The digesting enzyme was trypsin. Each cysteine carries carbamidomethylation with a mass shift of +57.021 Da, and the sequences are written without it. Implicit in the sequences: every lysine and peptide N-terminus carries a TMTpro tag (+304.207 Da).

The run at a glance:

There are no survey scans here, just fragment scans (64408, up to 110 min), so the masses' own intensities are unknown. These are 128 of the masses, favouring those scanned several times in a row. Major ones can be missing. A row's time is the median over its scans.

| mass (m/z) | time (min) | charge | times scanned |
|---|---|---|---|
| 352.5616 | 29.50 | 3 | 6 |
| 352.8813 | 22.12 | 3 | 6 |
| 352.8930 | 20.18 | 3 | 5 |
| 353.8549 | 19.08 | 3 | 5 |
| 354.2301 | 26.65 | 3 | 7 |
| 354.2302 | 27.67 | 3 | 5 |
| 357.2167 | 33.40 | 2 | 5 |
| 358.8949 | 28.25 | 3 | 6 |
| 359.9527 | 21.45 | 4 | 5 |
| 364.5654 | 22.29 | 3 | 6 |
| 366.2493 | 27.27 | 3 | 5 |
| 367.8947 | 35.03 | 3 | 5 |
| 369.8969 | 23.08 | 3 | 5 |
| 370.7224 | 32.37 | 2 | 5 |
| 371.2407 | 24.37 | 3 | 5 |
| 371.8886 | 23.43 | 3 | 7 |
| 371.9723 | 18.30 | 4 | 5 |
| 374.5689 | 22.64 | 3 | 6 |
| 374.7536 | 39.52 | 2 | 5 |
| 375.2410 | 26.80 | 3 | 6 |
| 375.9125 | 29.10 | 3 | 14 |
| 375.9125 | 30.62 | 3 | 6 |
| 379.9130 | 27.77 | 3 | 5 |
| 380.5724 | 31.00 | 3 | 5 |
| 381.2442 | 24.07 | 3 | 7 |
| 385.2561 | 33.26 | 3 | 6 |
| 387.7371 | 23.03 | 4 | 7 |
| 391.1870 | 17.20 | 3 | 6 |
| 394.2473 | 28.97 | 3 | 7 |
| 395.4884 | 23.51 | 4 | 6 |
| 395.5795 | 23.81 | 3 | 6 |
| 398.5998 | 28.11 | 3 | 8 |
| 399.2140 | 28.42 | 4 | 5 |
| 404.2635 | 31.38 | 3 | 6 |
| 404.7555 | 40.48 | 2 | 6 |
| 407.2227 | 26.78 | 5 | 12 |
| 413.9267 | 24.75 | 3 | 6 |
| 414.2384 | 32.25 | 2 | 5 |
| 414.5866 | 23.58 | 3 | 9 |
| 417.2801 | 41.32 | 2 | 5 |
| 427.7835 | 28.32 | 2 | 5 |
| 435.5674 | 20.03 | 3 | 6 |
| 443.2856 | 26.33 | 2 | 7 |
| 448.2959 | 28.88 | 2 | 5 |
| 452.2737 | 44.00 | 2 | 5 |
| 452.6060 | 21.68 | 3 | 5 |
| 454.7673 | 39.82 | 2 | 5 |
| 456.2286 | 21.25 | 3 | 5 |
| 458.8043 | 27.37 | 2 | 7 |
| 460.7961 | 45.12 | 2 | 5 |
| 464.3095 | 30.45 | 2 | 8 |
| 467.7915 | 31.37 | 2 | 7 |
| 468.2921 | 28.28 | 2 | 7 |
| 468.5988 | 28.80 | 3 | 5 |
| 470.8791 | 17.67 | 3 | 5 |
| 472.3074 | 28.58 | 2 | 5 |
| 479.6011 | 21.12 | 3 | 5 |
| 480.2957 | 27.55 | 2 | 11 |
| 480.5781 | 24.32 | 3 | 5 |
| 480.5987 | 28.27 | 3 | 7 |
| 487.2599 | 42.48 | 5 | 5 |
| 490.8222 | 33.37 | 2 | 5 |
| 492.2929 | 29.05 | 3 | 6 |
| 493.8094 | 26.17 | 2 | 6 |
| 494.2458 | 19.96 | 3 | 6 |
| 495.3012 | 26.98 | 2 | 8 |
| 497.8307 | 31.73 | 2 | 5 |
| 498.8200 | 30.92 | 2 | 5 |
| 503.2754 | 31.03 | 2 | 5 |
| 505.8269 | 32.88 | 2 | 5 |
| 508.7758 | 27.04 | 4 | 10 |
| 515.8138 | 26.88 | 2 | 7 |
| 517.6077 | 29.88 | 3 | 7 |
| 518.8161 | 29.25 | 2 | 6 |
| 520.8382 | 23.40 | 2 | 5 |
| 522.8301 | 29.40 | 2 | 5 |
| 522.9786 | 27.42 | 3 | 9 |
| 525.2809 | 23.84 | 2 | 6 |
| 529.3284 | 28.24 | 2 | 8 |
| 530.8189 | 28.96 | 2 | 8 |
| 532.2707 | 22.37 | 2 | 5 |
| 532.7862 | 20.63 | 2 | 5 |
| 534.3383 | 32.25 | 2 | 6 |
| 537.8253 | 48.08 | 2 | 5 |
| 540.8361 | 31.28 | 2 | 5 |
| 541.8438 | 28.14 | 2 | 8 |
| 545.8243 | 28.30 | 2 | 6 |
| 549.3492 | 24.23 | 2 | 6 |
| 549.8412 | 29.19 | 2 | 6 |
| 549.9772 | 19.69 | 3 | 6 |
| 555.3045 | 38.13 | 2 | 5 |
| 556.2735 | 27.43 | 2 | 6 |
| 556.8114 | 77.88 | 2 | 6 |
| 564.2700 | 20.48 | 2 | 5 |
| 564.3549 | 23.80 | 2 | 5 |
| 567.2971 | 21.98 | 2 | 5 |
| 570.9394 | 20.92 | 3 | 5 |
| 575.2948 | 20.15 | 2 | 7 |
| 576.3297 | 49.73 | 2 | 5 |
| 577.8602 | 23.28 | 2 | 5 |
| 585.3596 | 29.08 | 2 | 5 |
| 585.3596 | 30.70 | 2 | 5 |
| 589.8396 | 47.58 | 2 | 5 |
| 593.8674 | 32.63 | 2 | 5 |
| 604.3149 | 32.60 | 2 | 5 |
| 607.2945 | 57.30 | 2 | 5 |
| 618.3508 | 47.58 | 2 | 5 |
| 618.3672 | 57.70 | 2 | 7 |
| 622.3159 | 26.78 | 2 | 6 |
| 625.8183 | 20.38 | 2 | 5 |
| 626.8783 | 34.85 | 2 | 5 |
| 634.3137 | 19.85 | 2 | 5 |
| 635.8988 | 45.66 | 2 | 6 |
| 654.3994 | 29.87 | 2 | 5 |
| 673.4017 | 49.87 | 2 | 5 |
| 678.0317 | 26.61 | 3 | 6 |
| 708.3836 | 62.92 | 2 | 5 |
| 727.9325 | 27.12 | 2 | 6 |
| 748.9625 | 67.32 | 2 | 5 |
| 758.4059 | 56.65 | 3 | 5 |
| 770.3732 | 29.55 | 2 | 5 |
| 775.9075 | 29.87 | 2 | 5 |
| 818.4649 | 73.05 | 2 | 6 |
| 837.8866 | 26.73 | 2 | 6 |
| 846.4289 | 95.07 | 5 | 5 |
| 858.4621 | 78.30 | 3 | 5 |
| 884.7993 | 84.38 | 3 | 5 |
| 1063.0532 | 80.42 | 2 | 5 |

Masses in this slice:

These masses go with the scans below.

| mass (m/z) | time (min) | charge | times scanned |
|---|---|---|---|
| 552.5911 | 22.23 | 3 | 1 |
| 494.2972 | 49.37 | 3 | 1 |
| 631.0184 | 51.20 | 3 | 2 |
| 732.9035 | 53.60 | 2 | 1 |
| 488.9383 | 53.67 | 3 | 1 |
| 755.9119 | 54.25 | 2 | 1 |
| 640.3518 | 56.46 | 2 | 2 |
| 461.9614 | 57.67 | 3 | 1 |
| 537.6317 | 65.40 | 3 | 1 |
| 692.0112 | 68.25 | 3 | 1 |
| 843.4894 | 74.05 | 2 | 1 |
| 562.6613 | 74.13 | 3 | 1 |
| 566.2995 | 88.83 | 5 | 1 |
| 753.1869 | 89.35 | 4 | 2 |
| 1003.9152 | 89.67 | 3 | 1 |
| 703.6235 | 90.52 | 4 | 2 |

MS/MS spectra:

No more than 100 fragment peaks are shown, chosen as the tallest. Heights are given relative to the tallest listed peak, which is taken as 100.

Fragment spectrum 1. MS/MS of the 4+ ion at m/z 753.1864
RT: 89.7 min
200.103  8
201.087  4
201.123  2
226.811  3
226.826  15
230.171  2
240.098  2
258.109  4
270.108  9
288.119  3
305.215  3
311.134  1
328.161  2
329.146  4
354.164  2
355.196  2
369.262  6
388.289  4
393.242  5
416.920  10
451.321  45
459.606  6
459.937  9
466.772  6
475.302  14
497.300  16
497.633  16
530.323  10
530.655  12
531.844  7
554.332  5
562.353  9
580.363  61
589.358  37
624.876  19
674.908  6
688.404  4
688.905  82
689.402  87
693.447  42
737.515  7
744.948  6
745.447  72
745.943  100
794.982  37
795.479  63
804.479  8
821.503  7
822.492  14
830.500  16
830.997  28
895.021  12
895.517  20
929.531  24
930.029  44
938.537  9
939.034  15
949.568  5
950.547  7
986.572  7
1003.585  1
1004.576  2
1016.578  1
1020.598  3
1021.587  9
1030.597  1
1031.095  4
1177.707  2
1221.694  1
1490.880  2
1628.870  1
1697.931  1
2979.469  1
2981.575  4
Assignment: KPDLDAQLVAESIAQQ[Deamidated]LEK
Reliability: possible, 60%
Next best: KPDLDAQLVAESIAQ[Deamidated]QLEK [unlikely, 35%]
Localization is not certain.
Fragment ions, taking the likeliest candidate: [(200.103, "int AQ"), (201.087, "int AE"), (201.123, "int SI"), (258.109, "int QQ[Deamidated]"), (270.108, "int AES-18"), (288.119, "int AES"), (305.215, "intact tag"), (329.146, "int AQQ[Deamidated]"), (369.262, "b1^2"), (451.321, "y1"), (466.772, "y5-18^2"), (475.302, "b3^2"), (531.844, "b4^2"), (562.353, "y2-18"), (580.363, "y2"), (589.358, "b5^2"), (624.876, "b6^2"), (688.905, "b7^2"), (689.402, "b7^2+i"), (693.447, "y3"), (737.515, "b1"), (745.447, "b8^2"), (745.943, "b8^2+i"), (794.982, "b9^2"), (795.479, "b9^2+i"), (804.479, "y4-18"), (822.492, "y4"), (830.500, "b10^2"), (830.997, "b10^2+i"), (895.021, "b11^2"), (895.517, "b11^2+i"), (929.531, "b12-18^2"), (930.029, "b12-17^2"), (938.537, "b12^2"), (939.034, "b12^2+i"), (950.547, "y5"), (986.572, "b13-17^2"), (1021.587, "y6"), (1030.597, "b14^2"), (1177.707, "b5"), (1221.694, "y8")]

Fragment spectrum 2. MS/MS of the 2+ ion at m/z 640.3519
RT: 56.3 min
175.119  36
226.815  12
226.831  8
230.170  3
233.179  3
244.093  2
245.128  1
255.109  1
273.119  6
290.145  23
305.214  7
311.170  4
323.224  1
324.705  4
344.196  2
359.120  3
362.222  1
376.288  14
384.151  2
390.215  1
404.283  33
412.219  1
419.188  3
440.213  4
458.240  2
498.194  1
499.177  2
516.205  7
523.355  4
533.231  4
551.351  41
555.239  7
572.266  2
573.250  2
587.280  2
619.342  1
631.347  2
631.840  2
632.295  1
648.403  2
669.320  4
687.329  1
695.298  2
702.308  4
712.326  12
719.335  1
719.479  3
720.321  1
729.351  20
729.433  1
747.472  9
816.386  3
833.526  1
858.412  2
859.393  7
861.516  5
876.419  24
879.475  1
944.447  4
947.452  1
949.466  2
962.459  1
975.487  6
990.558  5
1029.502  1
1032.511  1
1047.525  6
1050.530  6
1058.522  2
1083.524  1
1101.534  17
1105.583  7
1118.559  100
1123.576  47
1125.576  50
Assignment: VFPVNEDR
Reliability: confident, 99%
Fragment ions: [(175.119, "y1"), (244.093, "int NE"), (245.128, "int FP"), (273.119, "y2-17"), (290.145, "y2"), (305.214, "intact tag"), (311.170, "int PVN"), (344.196, "int FPV"), (359.120, "int NED"), (376.288, "a1"), (404.283, "b1"), (419.188, "y3"), (440.213, "int PVNE"), (458.240, "int FPVN"), (516.205, "y4-17"), (523.355, "a2"), (533.231, "y4"), (551.351, "b2"), (555.239, "int PVNED"), (631.347, "precursor-18^2"), (631.840, "precursor-17^2"), (632.295, "y5"), (648.403, "b3"), (712.326, "y6-17"), (719.479, "a4"), (729.351, "y6"), (747.472, "b4"), (858.412, "y7-18"), (859.393, "y7-17"), (861.516, "b5"), (876.419, "y7"), (990.558, "b6"), (1105.583, "b7")]

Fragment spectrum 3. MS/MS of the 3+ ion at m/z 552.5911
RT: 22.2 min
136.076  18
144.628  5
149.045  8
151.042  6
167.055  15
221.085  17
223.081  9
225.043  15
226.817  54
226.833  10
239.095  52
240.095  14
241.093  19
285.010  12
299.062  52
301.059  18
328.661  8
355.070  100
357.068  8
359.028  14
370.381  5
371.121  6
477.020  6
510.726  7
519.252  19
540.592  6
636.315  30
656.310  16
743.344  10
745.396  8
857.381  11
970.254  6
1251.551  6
Assignment: SEDYNSHNTER
Reliability: confident, 99%
Fragment ions: [(136.076, "imm(Y)"), (328.661, "y5^2"), (510.726, "y8^2"), (519.252, "y4"), (636.315, "b3"), (656.310, "y5"), (743.344, "y6"), (857.381, "y7"), (1251.551, "b8")]

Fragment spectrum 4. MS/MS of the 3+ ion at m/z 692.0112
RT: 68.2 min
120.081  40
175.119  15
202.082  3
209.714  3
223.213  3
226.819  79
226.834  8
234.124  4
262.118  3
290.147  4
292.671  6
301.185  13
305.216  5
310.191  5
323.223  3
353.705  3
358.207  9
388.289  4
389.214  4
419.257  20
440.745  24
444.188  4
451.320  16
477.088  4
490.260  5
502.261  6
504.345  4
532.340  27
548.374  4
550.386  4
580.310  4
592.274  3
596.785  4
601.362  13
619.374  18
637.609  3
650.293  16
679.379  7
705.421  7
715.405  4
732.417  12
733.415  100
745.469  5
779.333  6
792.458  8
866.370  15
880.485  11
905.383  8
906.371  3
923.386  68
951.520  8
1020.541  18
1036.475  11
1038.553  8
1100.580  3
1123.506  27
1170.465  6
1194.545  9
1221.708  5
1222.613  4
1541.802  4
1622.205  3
Assignment: NLSNFASLGSECTVDR
Reliability: confident, 99%
Fragment ions: [(120.081, "imm(F)"), (175.119, "y1"), (202.082, "int SN"), (234.124, "int NF-28"), (262.118, "int NF"), (290.147, "y2"), (305.216, "intact tag"), (389.214, "y3"), (419.257, "b1"), (490.260, "y4"), (504.345, "a2"), (532.340, "b2"), (601.362, "b3-18"), (619.374, "b3"), (650.293, "y5"), (705.421, "a4"), (715.405, "b4-18"), (733.415, "b4"), (779.333, "y6"), (866.370, "y7"), (880.485, "b5"), (905.383, "y8-18"), (906.371, "y8-17"), (923.386, "y8"), (951.520, "b6"), (1020.541, "b7-18"), (1036.475, "y9"), (1038.553, "b7"), (1123.506, "y10"), (1194.545, "y11")]

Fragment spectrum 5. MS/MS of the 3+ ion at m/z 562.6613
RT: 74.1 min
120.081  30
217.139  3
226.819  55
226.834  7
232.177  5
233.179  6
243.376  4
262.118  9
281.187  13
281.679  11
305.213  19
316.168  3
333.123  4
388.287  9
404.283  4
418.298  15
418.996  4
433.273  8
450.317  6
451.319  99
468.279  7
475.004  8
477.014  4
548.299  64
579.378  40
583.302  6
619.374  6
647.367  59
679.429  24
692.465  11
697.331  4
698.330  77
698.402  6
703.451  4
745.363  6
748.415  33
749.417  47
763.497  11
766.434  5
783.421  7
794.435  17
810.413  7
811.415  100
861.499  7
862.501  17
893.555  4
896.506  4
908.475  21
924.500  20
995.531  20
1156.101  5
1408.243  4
Assignment: QDVFNVDLK
Reliability: confident, 99%
Fragment ions: [(120.081, "imm(F)"), (305.213, "intact tag"), (433.273, "b1"), (451.319, "y1"), (548.299, "b2"), (619.374, "a3"), (647.367, "b3"), (679.429, "y3"), (794.435, "b4"), (908.475, "b5")]

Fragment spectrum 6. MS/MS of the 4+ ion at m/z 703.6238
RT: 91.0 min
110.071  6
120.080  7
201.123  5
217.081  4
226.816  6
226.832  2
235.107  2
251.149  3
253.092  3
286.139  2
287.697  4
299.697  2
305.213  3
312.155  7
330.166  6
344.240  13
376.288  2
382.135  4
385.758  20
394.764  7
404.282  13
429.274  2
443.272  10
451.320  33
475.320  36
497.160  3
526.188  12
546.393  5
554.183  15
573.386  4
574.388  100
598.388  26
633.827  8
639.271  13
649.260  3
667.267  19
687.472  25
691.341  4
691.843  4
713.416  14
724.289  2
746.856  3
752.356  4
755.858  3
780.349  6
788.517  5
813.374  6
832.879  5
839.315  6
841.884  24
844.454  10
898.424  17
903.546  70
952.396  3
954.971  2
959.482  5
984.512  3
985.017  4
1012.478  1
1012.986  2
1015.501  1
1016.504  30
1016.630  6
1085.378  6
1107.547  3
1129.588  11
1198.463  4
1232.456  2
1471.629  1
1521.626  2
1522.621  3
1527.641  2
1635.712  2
Assignment: VAVLTDILGDEDHLGDMDFK
Reliability: confident, 99%
Fragment ions: [(110.071, "imm(H)"), (120.080, "imm(F)"), (217.081, "int TD"), (251.149, "int HL"), (253.092, "int DH"), (286.139, "int LGD"), (299.697, "y2^2"), (305.213, "intact tag"), (312.155, "int LTD-18"), (330.166, "int LTD"), (376.288, "a1"), (382.135, "int EDH"), (404.282, "b1"), (451.320, "y1"), (475.320, "b2"), (497.160, "int DEDH"), (546.393, "a3"), (574.388, "b3"), (598.388, "y2"), (633.827, "y8^2"), (687.472, "b4"), (691.341, "y9^2"), (691.843, "y9^2+i"), (713.416, "y3"), (746.856, "y10-18^2"), (755.858, "y10^2"), (788.517, "b5"), (813.374, "y11^2"), (832.879, "y12-18^2"), (841.884, "y12^2"), (844.454, "y4"), (898.424, "y13^2"), (903.546, "b6"), (954.971, "y14^2"), (959.482, "y5"), (984.512, "b16^2"), (985.017, "b16^2+i"), (1012.478, "y15^2"), (1012.986, "y15^2+i"), (1016.504, "y6"), (1016.630, "b7"), (1107.547, "b18^2"), (1129.588, "y7")]

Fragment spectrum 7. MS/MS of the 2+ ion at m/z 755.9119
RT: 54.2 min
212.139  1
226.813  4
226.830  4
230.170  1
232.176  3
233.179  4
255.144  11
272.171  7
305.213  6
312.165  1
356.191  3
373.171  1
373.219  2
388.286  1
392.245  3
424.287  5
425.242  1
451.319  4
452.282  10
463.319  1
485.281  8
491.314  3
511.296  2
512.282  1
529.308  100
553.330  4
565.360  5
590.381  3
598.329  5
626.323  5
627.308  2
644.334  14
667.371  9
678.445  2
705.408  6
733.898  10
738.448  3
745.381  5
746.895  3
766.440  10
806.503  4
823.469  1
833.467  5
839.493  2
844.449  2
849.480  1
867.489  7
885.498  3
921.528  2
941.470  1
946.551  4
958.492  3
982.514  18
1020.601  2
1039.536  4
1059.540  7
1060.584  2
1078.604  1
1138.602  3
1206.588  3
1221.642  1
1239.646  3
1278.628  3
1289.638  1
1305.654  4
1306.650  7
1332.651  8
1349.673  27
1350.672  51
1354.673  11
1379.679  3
Assignment: FTNVTN[Deamidated]GVTPR
Reliability: confident, 99%
Fragment ions: [(255.144, "y2-17"), (272.171, "y2"), (305.213, "intact tag"), (356.191, "y3-17"), (373.171, "int VTN[Deamidated]G"), (373.219, "y3"), (424.287, "a1"), (452.282, "b1"), (511.296, "y5-18"), (512.282, "y5-17"), (529.308, "y5"), (553.330, "b2"), (626.323, "y6-18"), (627.308, "y6-17"), (644.334, "y6"), (667.371, "b3"), (738.448, "a4"), (745.381, "y7"), (766.440, "b4"), (839.493, "a5"), (844.449, "y8"), (849.480, "b5-18"), (867.489, "b5"), (941.470, "y9-17"), (958.492, "y9"), (982.514, "b6"), (1039.536, "b7"), (1059.540, "y10"), (1138.602, "b8"), (1221.642, "b9-18"), (1239.646, "b9")]

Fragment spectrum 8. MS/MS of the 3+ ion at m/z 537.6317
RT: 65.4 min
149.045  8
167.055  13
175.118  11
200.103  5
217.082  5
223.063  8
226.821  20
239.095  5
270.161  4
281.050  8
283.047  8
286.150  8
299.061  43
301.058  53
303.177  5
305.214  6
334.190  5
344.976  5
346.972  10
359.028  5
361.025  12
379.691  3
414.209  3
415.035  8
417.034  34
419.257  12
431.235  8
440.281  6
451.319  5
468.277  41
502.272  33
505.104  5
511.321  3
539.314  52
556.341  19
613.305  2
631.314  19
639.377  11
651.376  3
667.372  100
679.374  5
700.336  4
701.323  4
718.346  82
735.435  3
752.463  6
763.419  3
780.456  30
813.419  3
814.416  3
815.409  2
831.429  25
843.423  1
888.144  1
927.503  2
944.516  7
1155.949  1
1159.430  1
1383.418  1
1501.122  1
Assignment: YAQLLSEAQQR
Reliability: confident, 99%
Fragment ions: [(175.118, "y1"), (200.103, "int AQ"), (217.082, "int SE"), (286.150, "y2-17"), (303.177, "y2"), (305.214, "intact tag"), (414.209, "y3-17"), (431.235, "y3"), (440.281, "a1"), (468.277, "b1"), (502.272, "y4"), (511.321, "a2"), (539.314, "b2"), (613.305, "y5-18"), (631.314, "y5"), (639.377, "a3"), (667.372, "b3"), (700.336, "y6-18"), (701.323, "y6-17"), (718.346, "y6"), (752.463, "a4"), (780.456, "b4"), (813.419, "y7-18"), (814.416, "y7-18+i"), (831.429, "y7"), (944.516, "y8")]

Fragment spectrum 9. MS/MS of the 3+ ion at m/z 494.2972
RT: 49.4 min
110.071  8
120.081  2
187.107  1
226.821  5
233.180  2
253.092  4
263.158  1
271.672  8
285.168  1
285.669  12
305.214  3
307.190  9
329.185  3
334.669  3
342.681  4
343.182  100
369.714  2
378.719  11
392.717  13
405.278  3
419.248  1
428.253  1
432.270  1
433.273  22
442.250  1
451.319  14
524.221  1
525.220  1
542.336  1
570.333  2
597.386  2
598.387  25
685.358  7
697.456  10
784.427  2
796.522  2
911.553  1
Assignment: QHDVVFK
Reliability: confident, 99%
Fragment ions: [(110.071, "imm(H)"), (120.081, "imm(F)"), (253.092, "int HD"), (285.669, "b2^2"), (305.214, "intact tag"), (334.669, "b3-17^2"), (343.182, "b3^2"), (392.717, "b4^2"), (405.278, "a1"), (433.273, "b1"), (442.250, "b5^2"), (451.319, "y1"), (542.336, "a2"), (570.333, "b2"), (598.387, "y2"), (685.358, "b3"), (697.456, "y3"), (784.427, "b4"), (796.522, "y4"), (911.553, "y5")]

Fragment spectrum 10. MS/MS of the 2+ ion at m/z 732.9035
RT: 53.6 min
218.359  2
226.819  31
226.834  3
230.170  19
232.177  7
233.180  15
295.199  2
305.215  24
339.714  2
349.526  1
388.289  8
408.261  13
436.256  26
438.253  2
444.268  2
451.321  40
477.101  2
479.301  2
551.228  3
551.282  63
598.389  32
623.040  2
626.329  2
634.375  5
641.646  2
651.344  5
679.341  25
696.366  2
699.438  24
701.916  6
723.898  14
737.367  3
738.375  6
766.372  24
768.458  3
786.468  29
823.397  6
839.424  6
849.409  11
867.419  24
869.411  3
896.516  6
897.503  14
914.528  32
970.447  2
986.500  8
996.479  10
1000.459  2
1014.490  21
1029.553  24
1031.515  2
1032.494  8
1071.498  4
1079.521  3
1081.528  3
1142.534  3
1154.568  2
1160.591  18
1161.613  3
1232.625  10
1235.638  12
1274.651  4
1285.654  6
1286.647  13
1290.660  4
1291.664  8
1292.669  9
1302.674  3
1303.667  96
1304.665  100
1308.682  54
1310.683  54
Assignment: MDQSTFK
Reliability: confident, 99%
Fragment ions: [(305.215, "intact tag"), (408.261, "a1"), (436.256, "b1"), (451.321, "y1"), (551.282, "b2"), (598.389, "y2"), (651.344, "a3"), (679.341, "b3"), (699.438, "y3"), (723.898, "precursor-18^2"), (738.375, "a4"), (766.372, "b4"), (768.458, "y4-18"), (786.468, "y4"), (839.424, "a5"), (849.409, "b5-18"), (867.419, "b5"), (896.516, "y5-18"), (897.503, "y5-17"), (914.528, "y5"), (986.500, "a6"), (996.479, "b6-18"), (1014.490, "b6"), (1029.553, "y6")]

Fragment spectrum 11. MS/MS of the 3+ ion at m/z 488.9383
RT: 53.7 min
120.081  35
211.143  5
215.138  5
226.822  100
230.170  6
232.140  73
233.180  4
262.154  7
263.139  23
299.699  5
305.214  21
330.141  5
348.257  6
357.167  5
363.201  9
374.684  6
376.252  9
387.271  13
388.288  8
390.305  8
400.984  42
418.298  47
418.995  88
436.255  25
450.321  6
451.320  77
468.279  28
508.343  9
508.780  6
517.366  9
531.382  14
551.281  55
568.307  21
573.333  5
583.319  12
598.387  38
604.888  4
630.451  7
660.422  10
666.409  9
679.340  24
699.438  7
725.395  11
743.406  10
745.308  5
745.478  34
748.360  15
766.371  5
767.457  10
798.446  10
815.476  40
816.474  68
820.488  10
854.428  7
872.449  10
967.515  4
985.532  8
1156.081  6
Same neutral mass as scan 10, at another charge and at about the same time. Shared peaks include scan 10's b1, b2, b3, b4, y1, y2 and y3.
Assignment: MDQSTFK
Reliability: confident, 99%
Fragment ions: [(120.081, "imm(F)"), (299.699, "y2^2"), (305.214, "intact tag"), (436.255, "b1"), (451.320, "y1"), (551.281, "b2"), (598.387, "y2"), (679.340, "b3"), (699.438, "y3"), (748.360, "b4-18"), (766.371, "b4")]

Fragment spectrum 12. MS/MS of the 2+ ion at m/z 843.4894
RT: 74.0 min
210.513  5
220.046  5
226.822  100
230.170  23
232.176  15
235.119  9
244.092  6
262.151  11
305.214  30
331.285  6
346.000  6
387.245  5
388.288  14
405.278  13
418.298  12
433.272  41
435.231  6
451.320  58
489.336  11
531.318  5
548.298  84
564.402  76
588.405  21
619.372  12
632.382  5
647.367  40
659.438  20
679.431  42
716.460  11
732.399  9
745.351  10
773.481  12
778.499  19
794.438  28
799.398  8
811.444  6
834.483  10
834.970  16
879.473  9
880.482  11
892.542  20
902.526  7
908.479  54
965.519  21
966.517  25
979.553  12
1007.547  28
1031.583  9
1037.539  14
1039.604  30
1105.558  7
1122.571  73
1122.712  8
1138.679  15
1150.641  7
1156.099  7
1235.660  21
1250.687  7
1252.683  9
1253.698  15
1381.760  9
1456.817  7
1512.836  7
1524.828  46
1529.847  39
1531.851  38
The same neutral mass as scan 5, at another charge and at about the same time. Recurring here: that scan's b1, b2, b3, b4, b5, y1 and y3.
Assignment: QDVFNVDLK
Reliability: confident, 99%
Fragment ions: [(305.214, "intact tag"), (405.278, "a1"), (433.272, "b1"), (451.320, "y1"), (548.298, "b2"), (564.402, "y2"), (619.372, "a3"), (647.367, "b3"), (679.431, "y3"), (778.499, "y4"), (794.438, "b4"), (834.483, "precursor-18^2"), (834.970, "precursor-17^2"), (880.482, "a5"), (892.542, "y5"), (908.479, "b5"), (979.553, "a6"), (1007.547, "b6"), (1039.604, "y6"), (1122.571, "b7"), (1138.679, "y7"), (1235.660, "b8"), (1253.698, "y8")]

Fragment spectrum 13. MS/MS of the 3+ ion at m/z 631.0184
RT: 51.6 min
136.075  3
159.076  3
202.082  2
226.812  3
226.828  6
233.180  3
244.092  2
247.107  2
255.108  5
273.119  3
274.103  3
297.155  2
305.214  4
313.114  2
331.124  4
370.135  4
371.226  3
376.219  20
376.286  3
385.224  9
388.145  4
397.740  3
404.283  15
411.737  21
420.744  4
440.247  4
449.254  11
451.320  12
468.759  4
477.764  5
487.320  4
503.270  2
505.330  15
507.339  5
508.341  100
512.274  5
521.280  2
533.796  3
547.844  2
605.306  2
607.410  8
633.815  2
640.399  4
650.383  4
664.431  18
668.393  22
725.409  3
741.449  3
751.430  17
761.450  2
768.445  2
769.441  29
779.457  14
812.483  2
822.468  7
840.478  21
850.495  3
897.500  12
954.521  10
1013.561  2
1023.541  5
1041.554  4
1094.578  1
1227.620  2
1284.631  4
Assignment: VTYTAGGSADGVGK
Reliability: confident, 99%
Fragment ions: [(136.075, "imm(Y)"), (159.076, "int SA"), (202.082, "int GGS"), (244.092, "int ADG"), (273.119, "int AGGS"), (274.103, "int SAD"), (305.214, "intact tag"), (331.124, "int GSAD"), (376.286, "a1"), (404.283, "b1"), (451.320, "y1"), (487.320, "b2-18"), (505.330, "b2"), (508.341, "y2"), (607.410, "y3"), (640.399, "a3"), (650.383, "b3-18"), (664.431, "y4"), (668.393, "b3"), (741.449, "a4"), (751.430, "b4-18"), (761.450, "y5-18"), (769.441, "b4"), (779.457, "y5"), (812.483, "a5"), (822.468, "b5-18"), (840.478, "b5"), (850.495, "y6"), (897.500, "b6"), (954.521, "b7"), (1013.561, "a8"), (1023.541, "b8-18"), (1041.554, "b8"), (1094.578, "b9-18"), (1227.620, "b10"), (1284.631, "b11")]

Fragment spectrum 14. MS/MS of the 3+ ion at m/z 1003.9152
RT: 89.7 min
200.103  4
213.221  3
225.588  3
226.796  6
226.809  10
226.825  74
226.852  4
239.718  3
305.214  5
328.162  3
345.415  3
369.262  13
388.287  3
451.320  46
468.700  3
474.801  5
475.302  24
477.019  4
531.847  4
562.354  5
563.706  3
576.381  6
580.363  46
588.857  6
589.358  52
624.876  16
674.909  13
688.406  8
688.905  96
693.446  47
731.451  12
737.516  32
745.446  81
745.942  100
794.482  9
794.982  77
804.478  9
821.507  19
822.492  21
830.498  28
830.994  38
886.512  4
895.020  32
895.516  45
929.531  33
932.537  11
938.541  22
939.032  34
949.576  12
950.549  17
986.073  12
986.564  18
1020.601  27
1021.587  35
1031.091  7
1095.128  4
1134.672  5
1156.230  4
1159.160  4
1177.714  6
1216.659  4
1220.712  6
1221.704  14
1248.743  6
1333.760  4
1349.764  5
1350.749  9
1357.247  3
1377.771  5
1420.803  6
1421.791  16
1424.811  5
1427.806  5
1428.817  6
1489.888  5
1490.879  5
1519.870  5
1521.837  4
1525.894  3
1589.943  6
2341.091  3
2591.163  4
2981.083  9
Assignment: KPDLDAQLVAESIAQ[Deamidated]QLEK
Reliability: probable, 90%
Next best: KPDLDAQLVAESIAQQ[Deamidated]LEK [unlikely, 5%]
Localization is not certain.
Fragment ions, taking the likeliest candidate: [(200.103, "int AQ"), (305.214, "intact tag"), (369.262, "b1^2"), (451.320, "y1"), (475.302, "b3^2"), (531.847, "b4^2"), (562.354, "y2-18"), (580.363, "y2"), (589.358, "b5^2"), (624.876, "b6^2"), (688.905, "b7^2"), (693.446, "y3"), (737.516, "b1"), (745.446, "b8^2"), (745.942, "b8^2+i"), (794.982, "b9^2"), (804.478, "y4-17"), (821.507, "y4"), (830.498, "b10^2"), (830.994, "b10^2+i"), (886.512, "b11-17^2"), (895.020, "b11^2"), (895.516, "b11^2+i"), (929.531, "b12-18^2"), (932.537, "y5-18"), (938.541, "b12^2"), (950.549, "y5"), (986.073, "b13-18^2"), (986.564, "b13-17^2"), (1021.587, "y6"), (1095.128, "b15^2"), (1134.672, "y7"), (1159.160, "b16^2"), (1177.714, "b5"), (1221.704, "y8"), (1248.743, "b6"), (1350.749, "y9"), (1421.791, "y10"), (1489.888, "b8")]

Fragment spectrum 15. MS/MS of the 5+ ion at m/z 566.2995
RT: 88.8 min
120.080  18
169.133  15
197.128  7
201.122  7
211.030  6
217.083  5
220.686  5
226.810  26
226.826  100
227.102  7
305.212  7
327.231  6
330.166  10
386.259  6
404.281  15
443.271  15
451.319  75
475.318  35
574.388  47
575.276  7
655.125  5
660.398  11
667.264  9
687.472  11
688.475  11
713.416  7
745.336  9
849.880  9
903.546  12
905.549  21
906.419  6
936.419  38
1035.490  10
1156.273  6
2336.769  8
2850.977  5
Against scan 6, the neutral mass is about 16.00 Da heavier. Shared peaks include that scan's b1, b2, b3, b4, b6, y1 and y3. Moved by the same mass, divided by the ion's charge: scan 6's y12^2 to 849.880, y13^2 to 906.419.
Assignment: VAVLTDILGDEDHLGDM[Oxidation]DFK
Reliability: probable, 90%
Fragment ions: [(120.080, "imm(F)"), (305.212, "intact tag"), (330.166, "int LTD"), (404.281, "b1"), (451.319, "y1"), (475.318, "b2"), (574.388, "b3"), (687.472, "b4"), (713.416, "y3"), (849.880, "y12^2"), (903.546, "b6"), (906.419, "y13^2")]

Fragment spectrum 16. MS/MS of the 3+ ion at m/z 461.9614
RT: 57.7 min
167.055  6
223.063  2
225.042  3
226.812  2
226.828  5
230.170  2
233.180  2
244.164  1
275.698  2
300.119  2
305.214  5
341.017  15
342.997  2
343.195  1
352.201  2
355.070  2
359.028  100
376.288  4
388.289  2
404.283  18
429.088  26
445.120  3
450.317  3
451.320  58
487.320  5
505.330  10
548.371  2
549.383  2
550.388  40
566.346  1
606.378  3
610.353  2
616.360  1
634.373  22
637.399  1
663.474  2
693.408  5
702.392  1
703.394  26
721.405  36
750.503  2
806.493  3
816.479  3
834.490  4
Assignment: VTESIVK
Reliability: confident, 99%
Fragment ions: [(275.698, "y2^2"), (305.214, "intact tag"), (376.288, "a1"), (404.283, "b1"), (451.320, "y1"), (487.320, "b2-18"), (505.330, "b2"), (550.388, "y2"), (606.378, "a3"), (616.360, "b3-18"), (634.373, "b3"), (663.474, "y3"), (693.408, "a4"), (703.394, "b4-18"), (721.405, "b4"), (750.503, "y4"), (806.493, "a5"), (816.479, "b5-18"), (834.490, "b5")]

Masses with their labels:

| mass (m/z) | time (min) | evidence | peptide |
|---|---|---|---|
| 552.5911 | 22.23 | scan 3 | SEDYNSHNTER |
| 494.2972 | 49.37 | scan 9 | QHDVVFK |
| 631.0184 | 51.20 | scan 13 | VTYTAGGSADGVGK |
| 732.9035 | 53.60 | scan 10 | MDQSTFK |
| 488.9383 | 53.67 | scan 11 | MDQSTFK |
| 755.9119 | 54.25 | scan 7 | FTNVTN[Deamidated]GVTPR |
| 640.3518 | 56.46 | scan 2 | VFPVNEDR |
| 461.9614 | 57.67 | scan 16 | VTESIVK |
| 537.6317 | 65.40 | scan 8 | YAQLLSEAQQR |
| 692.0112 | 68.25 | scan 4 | NLSNFASLGSECTVDR |
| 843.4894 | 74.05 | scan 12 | QDVFNVDLK |
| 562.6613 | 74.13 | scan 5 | QDVFNVDLK |
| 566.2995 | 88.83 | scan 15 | VAVLTDILGDEDHLGDM[Oxidation]DFK |
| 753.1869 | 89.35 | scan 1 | KPDLDAQLVAESIAQQ[Deamidated]LEK (site uncertain) |
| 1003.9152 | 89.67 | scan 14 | KPDLDAQLVAESIAQ[Deamidated]QLEK (site uncertain) |
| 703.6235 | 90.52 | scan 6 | VAVLTDILGDEDHLGDMDFK |